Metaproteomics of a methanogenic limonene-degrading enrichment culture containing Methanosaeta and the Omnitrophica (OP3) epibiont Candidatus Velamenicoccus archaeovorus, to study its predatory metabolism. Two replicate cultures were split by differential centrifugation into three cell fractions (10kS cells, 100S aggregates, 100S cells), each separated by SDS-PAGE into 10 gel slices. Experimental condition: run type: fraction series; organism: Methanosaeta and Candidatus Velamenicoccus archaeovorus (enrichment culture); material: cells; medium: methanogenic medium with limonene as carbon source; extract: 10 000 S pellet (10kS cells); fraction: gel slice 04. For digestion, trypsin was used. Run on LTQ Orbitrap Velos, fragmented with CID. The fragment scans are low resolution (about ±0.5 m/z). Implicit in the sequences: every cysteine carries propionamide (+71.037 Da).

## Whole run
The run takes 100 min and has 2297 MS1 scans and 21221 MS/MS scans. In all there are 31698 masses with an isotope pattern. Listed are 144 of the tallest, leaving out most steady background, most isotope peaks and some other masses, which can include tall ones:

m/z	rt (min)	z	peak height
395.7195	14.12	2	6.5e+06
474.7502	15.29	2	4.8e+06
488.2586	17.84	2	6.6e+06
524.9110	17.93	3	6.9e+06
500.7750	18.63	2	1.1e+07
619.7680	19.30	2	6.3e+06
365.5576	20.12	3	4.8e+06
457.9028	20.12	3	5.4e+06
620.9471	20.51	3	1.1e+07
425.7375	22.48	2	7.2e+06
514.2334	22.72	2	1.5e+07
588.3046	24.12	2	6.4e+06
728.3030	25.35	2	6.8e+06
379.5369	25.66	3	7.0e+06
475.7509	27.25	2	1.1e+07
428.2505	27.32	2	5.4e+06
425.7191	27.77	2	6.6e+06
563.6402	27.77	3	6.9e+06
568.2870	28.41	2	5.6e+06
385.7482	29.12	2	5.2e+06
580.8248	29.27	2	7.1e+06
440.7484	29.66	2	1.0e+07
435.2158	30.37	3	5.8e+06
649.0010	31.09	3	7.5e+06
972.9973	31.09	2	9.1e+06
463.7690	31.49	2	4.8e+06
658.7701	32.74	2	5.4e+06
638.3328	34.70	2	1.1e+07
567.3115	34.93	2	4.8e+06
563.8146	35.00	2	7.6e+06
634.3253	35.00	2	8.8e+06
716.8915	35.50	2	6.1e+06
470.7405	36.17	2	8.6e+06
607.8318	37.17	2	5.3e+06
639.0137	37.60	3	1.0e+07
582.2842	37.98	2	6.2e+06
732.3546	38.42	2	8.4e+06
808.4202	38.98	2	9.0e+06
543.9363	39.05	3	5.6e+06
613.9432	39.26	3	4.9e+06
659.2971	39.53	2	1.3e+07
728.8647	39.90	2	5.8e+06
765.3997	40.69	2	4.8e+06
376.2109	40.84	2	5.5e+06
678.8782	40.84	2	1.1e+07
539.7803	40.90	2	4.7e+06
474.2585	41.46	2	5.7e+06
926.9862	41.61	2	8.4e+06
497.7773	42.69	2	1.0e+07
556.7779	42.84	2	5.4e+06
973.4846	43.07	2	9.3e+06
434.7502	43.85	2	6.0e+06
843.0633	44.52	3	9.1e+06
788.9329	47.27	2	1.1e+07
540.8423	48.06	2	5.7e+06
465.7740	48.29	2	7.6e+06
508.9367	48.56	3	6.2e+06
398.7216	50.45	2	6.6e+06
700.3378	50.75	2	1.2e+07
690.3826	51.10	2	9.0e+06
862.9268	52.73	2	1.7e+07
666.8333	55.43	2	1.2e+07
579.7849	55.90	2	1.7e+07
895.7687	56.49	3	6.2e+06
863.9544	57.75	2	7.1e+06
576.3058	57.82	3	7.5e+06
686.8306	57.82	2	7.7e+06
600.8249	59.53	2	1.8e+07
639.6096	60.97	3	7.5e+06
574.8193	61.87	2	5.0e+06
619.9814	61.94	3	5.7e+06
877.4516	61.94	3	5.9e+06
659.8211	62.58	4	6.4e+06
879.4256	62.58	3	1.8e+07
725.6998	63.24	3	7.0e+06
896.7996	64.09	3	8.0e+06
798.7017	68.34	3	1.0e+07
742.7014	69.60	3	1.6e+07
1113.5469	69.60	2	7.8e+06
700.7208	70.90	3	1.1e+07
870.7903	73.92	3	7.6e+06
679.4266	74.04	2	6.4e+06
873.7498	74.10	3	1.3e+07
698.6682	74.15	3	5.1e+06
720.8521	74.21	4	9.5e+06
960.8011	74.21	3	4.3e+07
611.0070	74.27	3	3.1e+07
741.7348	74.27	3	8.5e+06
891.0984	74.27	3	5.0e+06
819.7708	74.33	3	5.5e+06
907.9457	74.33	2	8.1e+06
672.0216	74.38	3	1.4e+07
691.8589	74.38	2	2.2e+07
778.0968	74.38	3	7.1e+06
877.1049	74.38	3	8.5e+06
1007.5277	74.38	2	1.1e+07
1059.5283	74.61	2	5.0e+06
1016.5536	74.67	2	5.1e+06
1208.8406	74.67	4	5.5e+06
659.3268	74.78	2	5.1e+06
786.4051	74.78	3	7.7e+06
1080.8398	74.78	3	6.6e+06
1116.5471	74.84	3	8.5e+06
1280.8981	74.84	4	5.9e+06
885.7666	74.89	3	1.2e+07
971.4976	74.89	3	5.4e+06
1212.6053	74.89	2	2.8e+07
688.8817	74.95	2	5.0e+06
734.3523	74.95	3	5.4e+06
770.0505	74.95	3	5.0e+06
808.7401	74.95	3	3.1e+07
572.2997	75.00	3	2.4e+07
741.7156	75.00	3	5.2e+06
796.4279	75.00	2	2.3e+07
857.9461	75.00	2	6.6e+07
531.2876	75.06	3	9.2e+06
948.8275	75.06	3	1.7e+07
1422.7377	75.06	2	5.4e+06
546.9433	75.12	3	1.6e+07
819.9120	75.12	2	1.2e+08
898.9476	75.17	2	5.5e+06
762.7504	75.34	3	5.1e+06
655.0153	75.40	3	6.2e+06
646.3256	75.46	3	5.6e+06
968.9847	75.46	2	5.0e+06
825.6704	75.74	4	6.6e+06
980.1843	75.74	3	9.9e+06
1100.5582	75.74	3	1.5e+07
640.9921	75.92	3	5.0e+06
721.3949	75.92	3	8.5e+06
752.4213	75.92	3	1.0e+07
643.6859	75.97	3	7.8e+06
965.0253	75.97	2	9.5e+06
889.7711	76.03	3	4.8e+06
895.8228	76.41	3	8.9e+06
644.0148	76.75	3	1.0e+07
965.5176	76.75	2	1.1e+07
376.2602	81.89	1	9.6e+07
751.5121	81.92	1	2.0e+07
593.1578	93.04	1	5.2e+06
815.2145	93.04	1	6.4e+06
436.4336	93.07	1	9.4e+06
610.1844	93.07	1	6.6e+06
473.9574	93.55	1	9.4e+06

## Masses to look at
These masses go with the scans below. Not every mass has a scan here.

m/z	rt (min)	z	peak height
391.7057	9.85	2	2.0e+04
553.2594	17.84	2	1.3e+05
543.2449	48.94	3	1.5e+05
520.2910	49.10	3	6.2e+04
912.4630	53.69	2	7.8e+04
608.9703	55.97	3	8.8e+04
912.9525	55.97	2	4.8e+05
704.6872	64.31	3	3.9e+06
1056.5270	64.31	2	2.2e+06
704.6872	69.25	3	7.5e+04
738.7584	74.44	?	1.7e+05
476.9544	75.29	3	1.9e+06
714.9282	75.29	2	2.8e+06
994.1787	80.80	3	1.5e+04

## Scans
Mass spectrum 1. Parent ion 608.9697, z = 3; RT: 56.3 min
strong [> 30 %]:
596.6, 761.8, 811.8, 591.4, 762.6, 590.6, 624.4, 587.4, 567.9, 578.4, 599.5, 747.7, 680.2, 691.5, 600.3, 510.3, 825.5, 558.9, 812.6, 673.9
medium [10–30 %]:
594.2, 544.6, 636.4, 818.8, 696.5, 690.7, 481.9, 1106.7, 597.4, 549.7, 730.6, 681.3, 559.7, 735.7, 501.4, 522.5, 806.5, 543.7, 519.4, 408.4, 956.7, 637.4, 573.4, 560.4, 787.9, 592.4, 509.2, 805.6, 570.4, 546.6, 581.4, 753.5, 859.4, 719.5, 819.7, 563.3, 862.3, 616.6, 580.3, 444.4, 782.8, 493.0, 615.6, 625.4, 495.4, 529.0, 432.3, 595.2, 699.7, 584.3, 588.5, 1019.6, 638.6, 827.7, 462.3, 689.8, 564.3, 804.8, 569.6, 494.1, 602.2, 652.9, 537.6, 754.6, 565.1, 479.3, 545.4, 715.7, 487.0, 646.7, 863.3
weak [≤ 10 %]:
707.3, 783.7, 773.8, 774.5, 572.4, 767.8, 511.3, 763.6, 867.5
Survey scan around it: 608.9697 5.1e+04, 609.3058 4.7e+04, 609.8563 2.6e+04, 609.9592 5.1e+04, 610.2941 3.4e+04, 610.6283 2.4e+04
ID: SYDLVLN[+0.9840]GNEISSGSIR - very likely
Explained peaks:
y4: 432.3
y7: 719.5
y9(2+): 481.9
y10: 1019.6
y10(2+): 510.3
y11(2+): 567.9
y12(2+): 624.4
y13(2+): 673.9
y14(2+): 730.6
b4: 479.3
b5: 578.4
b6: 691.5
b7: 806.5

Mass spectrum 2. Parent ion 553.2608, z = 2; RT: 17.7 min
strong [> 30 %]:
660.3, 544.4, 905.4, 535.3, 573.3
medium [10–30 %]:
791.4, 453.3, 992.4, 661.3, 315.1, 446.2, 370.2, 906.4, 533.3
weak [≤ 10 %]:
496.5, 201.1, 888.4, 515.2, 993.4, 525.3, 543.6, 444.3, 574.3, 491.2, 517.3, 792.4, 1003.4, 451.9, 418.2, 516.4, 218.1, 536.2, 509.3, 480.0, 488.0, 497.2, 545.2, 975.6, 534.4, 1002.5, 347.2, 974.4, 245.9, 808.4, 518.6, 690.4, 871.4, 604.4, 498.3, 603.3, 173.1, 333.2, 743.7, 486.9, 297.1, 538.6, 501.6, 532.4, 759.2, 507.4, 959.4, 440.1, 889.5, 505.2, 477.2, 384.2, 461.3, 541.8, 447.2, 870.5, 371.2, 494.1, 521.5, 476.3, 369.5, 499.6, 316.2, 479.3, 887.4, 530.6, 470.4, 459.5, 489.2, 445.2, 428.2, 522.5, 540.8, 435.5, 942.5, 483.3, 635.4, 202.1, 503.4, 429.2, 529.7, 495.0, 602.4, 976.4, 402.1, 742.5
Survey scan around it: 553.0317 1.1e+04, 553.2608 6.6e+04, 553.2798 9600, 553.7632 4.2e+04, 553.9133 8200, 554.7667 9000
ID: ISNMSPEEAK - near certain
Explained peaks:
y2: 218.1
y3: 347.2
y5: 573.3
y6: 660.3
y7: 791.4
y8: 905.4
y8(2+): 453.3
y9: 992.4
b2: 201.1
b3: 315.1
b4: 446.2
b5: 533.3
b8: 888.4
b9: 959.4
y8-18(2+): 444.3
y9-18: 974.4
b3-18: 297.1
b5-18: 515.2
b8-18: 870.5
b8-17: 871.4
a2: 173.1
a4: 418.2
a5: 505.2
precursor-18(2+): 544.4
b4 iso1: 447.2
b5 iso1: 534.4
y5 iso1: 574.3
y6 iso1: 661.3
y7 iso1: 792.4
b8 iso1: 889.5
y8 iso1: 906.4
y9 iso1: 993.4

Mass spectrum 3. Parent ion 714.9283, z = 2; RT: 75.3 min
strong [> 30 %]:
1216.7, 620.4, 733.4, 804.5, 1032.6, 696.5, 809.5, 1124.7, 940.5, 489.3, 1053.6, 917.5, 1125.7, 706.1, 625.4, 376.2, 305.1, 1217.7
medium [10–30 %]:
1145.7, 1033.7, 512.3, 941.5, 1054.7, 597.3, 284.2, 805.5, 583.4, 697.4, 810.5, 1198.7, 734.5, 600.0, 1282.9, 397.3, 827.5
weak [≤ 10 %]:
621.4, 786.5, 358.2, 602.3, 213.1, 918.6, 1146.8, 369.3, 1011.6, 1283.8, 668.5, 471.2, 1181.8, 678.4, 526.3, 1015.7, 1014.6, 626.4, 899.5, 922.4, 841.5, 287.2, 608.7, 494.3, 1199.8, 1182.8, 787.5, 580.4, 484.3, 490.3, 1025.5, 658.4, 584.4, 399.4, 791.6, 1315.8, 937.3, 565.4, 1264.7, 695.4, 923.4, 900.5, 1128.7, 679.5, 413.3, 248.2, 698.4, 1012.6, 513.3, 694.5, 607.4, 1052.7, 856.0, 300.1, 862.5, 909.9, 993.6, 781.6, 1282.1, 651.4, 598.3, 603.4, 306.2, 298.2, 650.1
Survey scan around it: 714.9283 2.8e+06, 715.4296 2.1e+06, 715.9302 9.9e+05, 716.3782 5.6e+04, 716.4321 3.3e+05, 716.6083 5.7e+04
ID: IVALDLALMIAGTK - near certain
Explained peaks:
y2: 248.2
y3: 305.1
y4: 376.2
y5: 489.3
y6: 620.4
y7: 733.4
y8: 804.5
y9: 917.5
y10: 1032.6
y11: 1145.7
y12: 1216.7
y13: 1315.8
y13(2+): 658.4
b2: 213.1
b3: 284.2
b4: 397.3
b5: 512.3
b6: 625.4
b7: 696.5
b8: 809.5
b9: 940.5
b10: 1053.6
b11: 1124.7
b12: 1181.8
y3-18: 287.2
y5-18: 471.2
y6-18: 602.3
y8-18: 786.5
y9-18: 899.5
y10-18: 1014.6
y11-17: 1128.7
y12-18: 1198.7
y12-18(2+): 600.0
b5-18: 494.3
b6-18: 607.4
b7-18: 678.4
b13-18: 1264.7
a4: 369.3
a5: 484.3
a6: 597.3
y4-18 or y7-18(2+): 358.2
precursor-18(2+): 706.1
y5 iso1: 490.3
b5 iso1: 513.3
y6-18 iso1: 603.4
y6 iso1: 621.4
b6 iso1: 626.4
b7-18 iso1: 679.5
b7 iso1: 697.4
y7 iso1: 734.5
y8 iso1: 805.5
b8 iso1: 810.5
y9 iso1: 918.6
b9 iso1: 941.5
y10 iso1: 1033.7
b10 iso1: 1054.7
b11 iso1: 1125.7
y11 iso1: 1146.8
b12 iso1: 1182.8
y12 iso1: 1217.7

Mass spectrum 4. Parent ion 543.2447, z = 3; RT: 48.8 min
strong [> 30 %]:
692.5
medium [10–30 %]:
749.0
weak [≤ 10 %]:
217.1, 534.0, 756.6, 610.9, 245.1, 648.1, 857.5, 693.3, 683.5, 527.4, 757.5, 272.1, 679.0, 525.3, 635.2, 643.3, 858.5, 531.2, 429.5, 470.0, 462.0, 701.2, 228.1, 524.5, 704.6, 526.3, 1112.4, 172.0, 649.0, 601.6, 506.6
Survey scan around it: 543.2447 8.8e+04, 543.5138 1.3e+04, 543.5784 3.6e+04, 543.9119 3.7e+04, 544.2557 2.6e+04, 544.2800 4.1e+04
ID: MIYEGDHFSFEPR - very likely
Explained peaks:
y2: 272.1
y5: 635.2
y10(2+): 610.9
y11(2+): 692.5
y12(2+): 749.0
b2: 245.1
b11(2+): 679.0
y11-18(2+): 683.5
a2: 217.1

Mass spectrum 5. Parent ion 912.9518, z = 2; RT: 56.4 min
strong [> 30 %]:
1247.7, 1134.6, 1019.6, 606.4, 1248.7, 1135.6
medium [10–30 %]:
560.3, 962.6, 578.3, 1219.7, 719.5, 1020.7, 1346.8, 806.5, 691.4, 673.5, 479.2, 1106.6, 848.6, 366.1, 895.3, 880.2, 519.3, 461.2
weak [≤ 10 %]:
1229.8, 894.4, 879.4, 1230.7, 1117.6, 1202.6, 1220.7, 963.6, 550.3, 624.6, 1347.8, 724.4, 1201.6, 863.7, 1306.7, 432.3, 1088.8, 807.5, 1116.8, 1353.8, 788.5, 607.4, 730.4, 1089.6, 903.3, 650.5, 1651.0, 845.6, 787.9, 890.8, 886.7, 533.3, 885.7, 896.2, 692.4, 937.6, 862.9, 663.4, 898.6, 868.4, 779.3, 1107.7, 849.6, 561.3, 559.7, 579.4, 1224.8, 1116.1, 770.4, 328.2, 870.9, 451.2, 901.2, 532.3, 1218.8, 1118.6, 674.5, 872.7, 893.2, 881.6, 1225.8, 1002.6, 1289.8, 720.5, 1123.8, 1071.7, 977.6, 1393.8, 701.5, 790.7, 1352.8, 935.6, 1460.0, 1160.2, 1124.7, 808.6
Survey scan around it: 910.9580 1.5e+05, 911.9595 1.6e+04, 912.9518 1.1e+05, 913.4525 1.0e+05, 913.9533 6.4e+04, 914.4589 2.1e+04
The same neutral mass as scan 1, at another charge and at about the same time. The peaks in common include scan 1's b4, b5, b6, b7, y4, y7, y10 and y14(2+).
ID: SYDLVLN[+0.9840]GNEISSGSIR - near certain
Explained peaks:
y4: 432.3
y5: 519.3
y6: 606.4
y7: 719.5
y8: 848.6
y9: 962.6
y10: 1019.6
y11: 1134.6
y12: 1247.7
y13: 1346.8
y14: 1460.0
y14(2+): 730.4
b3: 366.1
b4: 479.2
b5: 578.3
b6: 691.4
b7: 806.5
b9: 977.6
b10: 1106.6
b11: 1219.7
b12: 1306.7
b13: 1393.8
b16: 1651.0
y7-18: 701.5
y10-17: 1002.6
y11-17: 1117.6
y12-18: 1229.8
b4-18: 461.2
b5-18: 560.3
b6-18: 673.5
b8-18: 845.6
b11-18: 1201.6
b11-17: 1202.6
a4: 451.2
a5: 550.3
a6: 663.4
b5 iso1: 579.4
y6 iso1: 607.4
b6-18 iso1: 674.5
b6 iso1: 692.4
y7 iso1: 720.5
b7 iso1: 807.5
y8 iso1: 849.6
y9 iso1: 963.6
y10 iso1: 1020.7
b10 iso1: 1107.7
y11-17 iso1: 1118.6
y11 iso1: 1135.6
b11 iso1: 1220.7
y12 iso1: 1248.7
y13 iso1: 1347.8

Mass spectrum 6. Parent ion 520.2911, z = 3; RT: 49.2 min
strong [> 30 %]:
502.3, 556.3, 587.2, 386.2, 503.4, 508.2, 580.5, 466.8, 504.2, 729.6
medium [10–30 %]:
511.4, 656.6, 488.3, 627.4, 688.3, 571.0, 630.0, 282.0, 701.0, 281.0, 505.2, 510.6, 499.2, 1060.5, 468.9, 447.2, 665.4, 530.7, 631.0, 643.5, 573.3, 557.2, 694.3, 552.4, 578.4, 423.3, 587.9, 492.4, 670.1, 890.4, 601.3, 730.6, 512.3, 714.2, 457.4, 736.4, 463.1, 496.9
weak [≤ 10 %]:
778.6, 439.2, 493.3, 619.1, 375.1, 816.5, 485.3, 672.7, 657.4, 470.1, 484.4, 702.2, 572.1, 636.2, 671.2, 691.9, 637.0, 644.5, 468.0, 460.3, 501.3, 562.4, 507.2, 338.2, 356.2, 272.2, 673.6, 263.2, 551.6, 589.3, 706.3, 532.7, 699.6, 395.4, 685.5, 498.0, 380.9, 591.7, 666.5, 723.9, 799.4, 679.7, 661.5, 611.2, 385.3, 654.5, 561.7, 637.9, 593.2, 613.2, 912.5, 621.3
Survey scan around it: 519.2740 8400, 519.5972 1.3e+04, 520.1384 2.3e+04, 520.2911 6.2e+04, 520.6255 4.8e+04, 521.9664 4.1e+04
ID: EKTEIIFAAGLPGGR - near certain
Explained peaks:
y4: 386.2
y5: 499.2
y6: 556.3
y7: 627.4
y9(2+): 423.3
b8(2+): 466.8
b9(2+): 502.3
b10: 1060.5
b10(2+): 530.7
b11(2+): 587.2
y3-17: 272.2
a5: 573.3
b5 or y12(2+): 601.3
y6 iso1: 557.2

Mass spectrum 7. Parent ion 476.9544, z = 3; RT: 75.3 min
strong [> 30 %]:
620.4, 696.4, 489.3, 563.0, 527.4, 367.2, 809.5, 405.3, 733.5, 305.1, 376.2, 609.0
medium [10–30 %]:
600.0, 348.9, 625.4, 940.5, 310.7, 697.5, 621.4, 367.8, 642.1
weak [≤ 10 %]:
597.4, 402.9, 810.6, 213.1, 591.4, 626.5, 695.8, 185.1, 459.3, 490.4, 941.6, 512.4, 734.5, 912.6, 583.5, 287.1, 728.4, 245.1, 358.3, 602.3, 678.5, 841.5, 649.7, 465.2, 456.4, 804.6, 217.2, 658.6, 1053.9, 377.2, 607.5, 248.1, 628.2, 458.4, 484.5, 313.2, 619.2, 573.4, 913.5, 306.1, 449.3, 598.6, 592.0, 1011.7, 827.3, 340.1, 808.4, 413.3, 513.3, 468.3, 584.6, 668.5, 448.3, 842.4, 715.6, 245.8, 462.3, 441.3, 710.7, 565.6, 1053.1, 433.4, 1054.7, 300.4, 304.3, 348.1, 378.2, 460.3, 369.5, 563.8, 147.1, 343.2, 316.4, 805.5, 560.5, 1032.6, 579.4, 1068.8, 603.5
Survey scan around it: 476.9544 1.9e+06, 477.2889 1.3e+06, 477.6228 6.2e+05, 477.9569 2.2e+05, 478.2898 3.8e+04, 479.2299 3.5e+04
The same neutral mass as scan 3, in a different charge state and at about the same time. Recurring here: scan 3's y2, y3, y4, y5, y6, y7, y8 and y13(2+).
ID: IVALDLALMIAGTK - near certain
Explained peaks:
y2: 248.1
y3: 305.1
y4: 376.2
y5: 489.3
y5(2+): 245.1
y6: 620.4
y6(2+): 310.7
y7: 733.5
y7(2+): 367.2
y8: 804.6
y8(2+): 402.9
y9(2+): 459.3
y11(2+): 573.4
y12(2+): 609.0
y13(2+): 658.6
b2: 213.1
b5: 512.4
b6: 625.4
b7: 696.4
b7(2+): 348.9
b8: 809.5
b8(2+): 405.3
b9: 940.5
b10(2+): 527.4
b11(2+): 563.0
b12(2+): 591.4
b13(2+): 642.1
y3-18: 287.1
y6-18: 602.3
y12-18(2+): 600.0
a2: 185.1
a6: 597.4
y4 iso1: 377.2
y5 iso1: 490.4
b5 iso1: 513.3
y6-18 iso1: 603.5
y6 iso1: 621.4
b6 iso1: 626.5
b7 iso1: 697.5
y7 iso1: 734.5
y8 iso1: 805.5
b8 iso1: 810.6
b9 iso1: 941.6

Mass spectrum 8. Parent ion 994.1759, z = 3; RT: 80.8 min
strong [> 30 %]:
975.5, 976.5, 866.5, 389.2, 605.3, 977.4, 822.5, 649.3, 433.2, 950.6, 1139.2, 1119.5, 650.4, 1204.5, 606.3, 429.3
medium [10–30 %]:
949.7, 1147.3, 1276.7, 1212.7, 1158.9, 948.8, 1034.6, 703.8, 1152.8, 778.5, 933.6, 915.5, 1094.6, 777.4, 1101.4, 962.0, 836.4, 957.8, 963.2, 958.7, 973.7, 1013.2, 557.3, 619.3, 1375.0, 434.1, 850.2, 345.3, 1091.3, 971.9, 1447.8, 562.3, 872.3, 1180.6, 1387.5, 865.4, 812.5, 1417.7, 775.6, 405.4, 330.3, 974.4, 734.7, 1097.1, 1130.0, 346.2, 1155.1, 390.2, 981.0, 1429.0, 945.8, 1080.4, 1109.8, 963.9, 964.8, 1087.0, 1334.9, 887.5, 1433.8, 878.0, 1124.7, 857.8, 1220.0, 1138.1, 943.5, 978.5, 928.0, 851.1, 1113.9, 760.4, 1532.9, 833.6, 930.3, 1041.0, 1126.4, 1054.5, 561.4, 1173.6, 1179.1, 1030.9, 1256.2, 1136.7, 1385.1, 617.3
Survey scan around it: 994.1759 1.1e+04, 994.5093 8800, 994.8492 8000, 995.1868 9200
ID: unidentified

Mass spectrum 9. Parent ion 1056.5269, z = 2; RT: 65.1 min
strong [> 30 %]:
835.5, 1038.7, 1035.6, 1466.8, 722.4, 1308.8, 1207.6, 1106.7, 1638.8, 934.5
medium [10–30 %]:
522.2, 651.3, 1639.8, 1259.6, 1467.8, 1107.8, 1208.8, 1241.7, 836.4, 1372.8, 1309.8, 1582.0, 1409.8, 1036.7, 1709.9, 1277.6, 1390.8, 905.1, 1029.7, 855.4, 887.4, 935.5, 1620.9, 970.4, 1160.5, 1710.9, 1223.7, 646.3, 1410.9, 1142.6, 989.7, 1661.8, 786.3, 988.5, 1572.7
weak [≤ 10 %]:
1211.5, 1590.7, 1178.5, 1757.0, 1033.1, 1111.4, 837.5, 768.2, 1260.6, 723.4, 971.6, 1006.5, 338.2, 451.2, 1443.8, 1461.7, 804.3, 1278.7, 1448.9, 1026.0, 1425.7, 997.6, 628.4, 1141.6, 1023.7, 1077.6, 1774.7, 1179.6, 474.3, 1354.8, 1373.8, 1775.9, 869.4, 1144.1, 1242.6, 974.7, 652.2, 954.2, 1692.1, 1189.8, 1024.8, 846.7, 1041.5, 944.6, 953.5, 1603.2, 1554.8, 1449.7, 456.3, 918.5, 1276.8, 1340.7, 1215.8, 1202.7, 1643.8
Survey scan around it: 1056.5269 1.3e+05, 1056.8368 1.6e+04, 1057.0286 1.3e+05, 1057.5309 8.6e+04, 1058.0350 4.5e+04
ID: TSDVAGDGTTTATVLAEAIYR - near certain
Explained peaks:
y2: 338.2
y3: 451.2
y4: 522.2
y5: 651.3
y6: 722.4
y7: 835.5
y8: 934.5
y9: 1035.6
y10: 1106.7
y11: 1207.6
y12: 1308.8
y13: 1409.8
y14: 1466.8
y16: 1638.8
y17: 1709.9
y17(2+): 855.4
y18(2+): 905.1
b5: 474.3
b7: 646.3
b9: 804.3
b11: 1006.5
b12: 1077.6
b13: 1178.5
b14: 1277.6
b15: 1390.8
b16: 1461.7
b17: 1590.7
b18: 1661.8
b19: 1774.7
y11-18: 1189.8
y14-18: 1448.9
y16-18: 1620.9
y19-18(2+): 953.5
b5-18: 456.3
b7-18: 628.4
b9-18: 786.3
b10-18: 887.4
b11-18: 988.5
b13-18: 1160.5
b14-18: 1259.6
b15-18: 1372.8
b16-18: 1443.8
b17-18: 1572.7
b18-18: 1643.8
y5 iso1: 652.2
y6 iso1: 723.4
y7 iso1: 836.4
y8 iso1: 935.5
y9 iso1: 1036.7
y10 iso1: 1107.8
b13 iso1: 1179.6
y11 iso1: 1208.8
b14-18 iso1: 1260.6
b14 iso1: 1278.7
y12 iso1: 1309.8
b15-18 iso1: 1373.8
y13 iso1: 1410.9
y14 iso1: 1467.8
y16 iso1: 1639.8
y17 iso1: 1710.9
b19 iso1: 1775.9

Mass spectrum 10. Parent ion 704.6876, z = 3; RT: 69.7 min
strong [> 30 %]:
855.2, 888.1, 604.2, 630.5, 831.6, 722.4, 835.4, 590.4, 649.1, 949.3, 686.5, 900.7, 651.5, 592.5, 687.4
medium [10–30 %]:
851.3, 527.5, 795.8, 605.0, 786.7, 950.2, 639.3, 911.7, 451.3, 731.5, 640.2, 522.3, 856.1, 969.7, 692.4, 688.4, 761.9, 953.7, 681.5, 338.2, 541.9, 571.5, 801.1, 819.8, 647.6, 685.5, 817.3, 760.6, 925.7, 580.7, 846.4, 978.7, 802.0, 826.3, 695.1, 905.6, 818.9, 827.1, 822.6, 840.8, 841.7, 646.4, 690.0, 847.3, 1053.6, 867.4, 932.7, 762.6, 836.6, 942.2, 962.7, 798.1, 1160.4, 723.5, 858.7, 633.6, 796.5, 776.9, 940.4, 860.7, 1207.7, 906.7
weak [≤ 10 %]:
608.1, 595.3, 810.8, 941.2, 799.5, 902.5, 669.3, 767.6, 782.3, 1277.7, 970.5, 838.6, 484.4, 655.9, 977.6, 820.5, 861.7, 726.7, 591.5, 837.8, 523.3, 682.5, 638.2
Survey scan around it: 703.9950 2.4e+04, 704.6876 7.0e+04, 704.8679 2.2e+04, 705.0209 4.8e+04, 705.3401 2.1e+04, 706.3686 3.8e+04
Same neutral mass as scan 9, at another charge, but 5 min later. Recurring here: that scan's y2, y3, y4, y5, y6, y7, y11 and y17(2+).
ID: TSDVAGDGTTTATVLAEAIYR - near certain
Explained peaks:
y2: 338.2
y3: 451.3
y4: 522.3
y5: 651.5
y6: 722.4
y7: 835.4
y11: 1207.7
y11(2+): 604.2
y17(2+): 855.2
y19(2+): 962.7
b14: 1277.7
b14(2+): 639.3
b16(2+): 731.5
b18(2+): 831.6
b19(2+): 888.1
b20(2+): 969.7
b14-18(2+): 630.5
y4 iso1: 523.3
y6 iso1: 723.5
y7 iso1: 836.6

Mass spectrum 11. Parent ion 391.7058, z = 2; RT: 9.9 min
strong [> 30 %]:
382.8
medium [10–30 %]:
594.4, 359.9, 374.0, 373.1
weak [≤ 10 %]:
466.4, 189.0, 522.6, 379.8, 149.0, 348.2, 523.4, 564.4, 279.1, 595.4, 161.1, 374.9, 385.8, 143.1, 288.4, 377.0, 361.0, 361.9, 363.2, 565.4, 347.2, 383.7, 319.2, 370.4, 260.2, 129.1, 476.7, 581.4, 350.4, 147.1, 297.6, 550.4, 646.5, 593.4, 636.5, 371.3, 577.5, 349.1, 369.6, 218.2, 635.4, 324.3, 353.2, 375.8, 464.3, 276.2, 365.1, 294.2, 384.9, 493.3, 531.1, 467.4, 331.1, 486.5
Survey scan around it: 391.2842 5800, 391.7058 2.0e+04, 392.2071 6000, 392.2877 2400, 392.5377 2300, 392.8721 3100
ID: not identified

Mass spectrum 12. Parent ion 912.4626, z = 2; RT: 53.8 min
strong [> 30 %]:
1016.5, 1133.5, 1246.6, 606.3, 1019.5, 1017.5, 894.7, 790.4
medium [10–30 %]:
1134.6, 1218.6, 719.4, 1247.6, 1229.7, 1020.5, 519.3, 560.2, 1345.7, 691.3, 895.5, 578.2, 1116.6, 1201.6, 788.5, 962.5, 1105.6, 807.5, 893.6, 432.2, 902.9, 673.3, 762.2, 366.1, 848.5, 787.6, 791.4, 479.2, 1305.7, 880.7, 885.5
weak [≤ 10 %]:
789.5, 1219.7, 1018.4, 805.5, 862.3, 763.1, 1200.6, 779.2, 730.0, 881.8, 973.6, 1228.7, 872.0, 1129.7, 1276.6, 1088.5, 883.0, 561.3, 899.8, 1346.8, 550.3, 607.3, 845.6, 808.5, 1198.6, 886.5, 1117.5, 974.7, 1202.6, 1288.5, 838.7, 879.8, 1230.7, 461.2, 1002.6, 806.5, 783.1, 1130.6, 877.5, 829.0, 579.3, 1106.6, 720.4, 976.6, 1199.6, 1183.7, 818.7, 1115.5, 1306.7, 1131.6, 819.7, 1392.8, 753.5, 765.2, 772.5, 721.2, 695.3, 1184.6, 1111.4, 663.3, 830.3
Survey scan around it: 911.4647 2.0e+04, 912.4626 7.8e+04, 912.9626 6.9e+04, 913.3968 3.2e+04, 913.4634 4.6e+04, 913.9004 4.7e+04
Relative to scan 1, the neutral mass is about 0.98 Da lighter. Recurring here: that scan's b4, b5, b6, y4, y7 and y10.
ID: SYDLVLNGNEISSGSIR - near certain
Explained peaks:
y4: 432.2
y5: 519.3
y6: 606.3
y7: 719.4
y8: 848.5
y9: 962.5
y10: 1019.5
y11: 1133.5
y12: 1246.6
y13: 1345.7
y14(2+): 730.0
y15(2+): 787.6
b3: 366.1
b4: 479.2
b5: 578.2
b6: 691.3
b7: 805.5
b8: 862.3
b10: 1105.6
b11: 1218.6
b12: 1305.7
y11-18: 1115.5
b4-18: 461.2
b5-18: 560.2
b6-18: 673.3
b10-17: 1088.5
b11-18: 1200.6
b11-17: 1201.6
b12-17: 1288.5
a5: 550.3
a6: 663.3
b5 iso1: 579.3
y6 iso1: 607.3
y7 iso1: 720.4
b7 iso1: 806.5
y10 iso1: 1020.5
b10 iso1: 1106.6
y11 iso1: 1134.6
b11-17 iso1: 1202.6
b11 iso1: 1219.7
y12 iso1: 1247.6
b12 iso1: 1306.7
y13 iso1: 1346.8

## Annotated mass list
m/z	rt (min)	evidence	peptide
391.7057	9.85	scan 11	unassigned
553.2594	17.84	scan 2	ISNMSPEEAK
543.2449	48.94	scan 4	MIYEGDHFSFEPR
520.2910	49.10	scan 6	EKTEIIFAAGLPGGR
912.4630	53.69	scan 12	SYDLVLNGNEISSGSIR
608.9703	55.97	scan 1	SYDLVLN[+0.9840]GNEISSGSIR
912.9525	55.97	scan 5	SYDLVLN[+0.9840]GNEISSGSIR
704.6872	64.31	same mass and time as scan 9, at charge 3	TSDVAGDGTTTATVLAEAIYR
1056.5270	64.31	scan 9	TSDVAGDGTTTATVLAEAIYR
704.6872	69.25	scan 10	TSDVAGDGTTTATVLAEAIYR
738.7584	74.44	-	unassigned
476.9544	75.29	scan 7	IVALDLALMIAGTK
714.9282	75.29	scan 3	IVALDLALMIAGTK
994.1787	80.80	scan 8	unassigned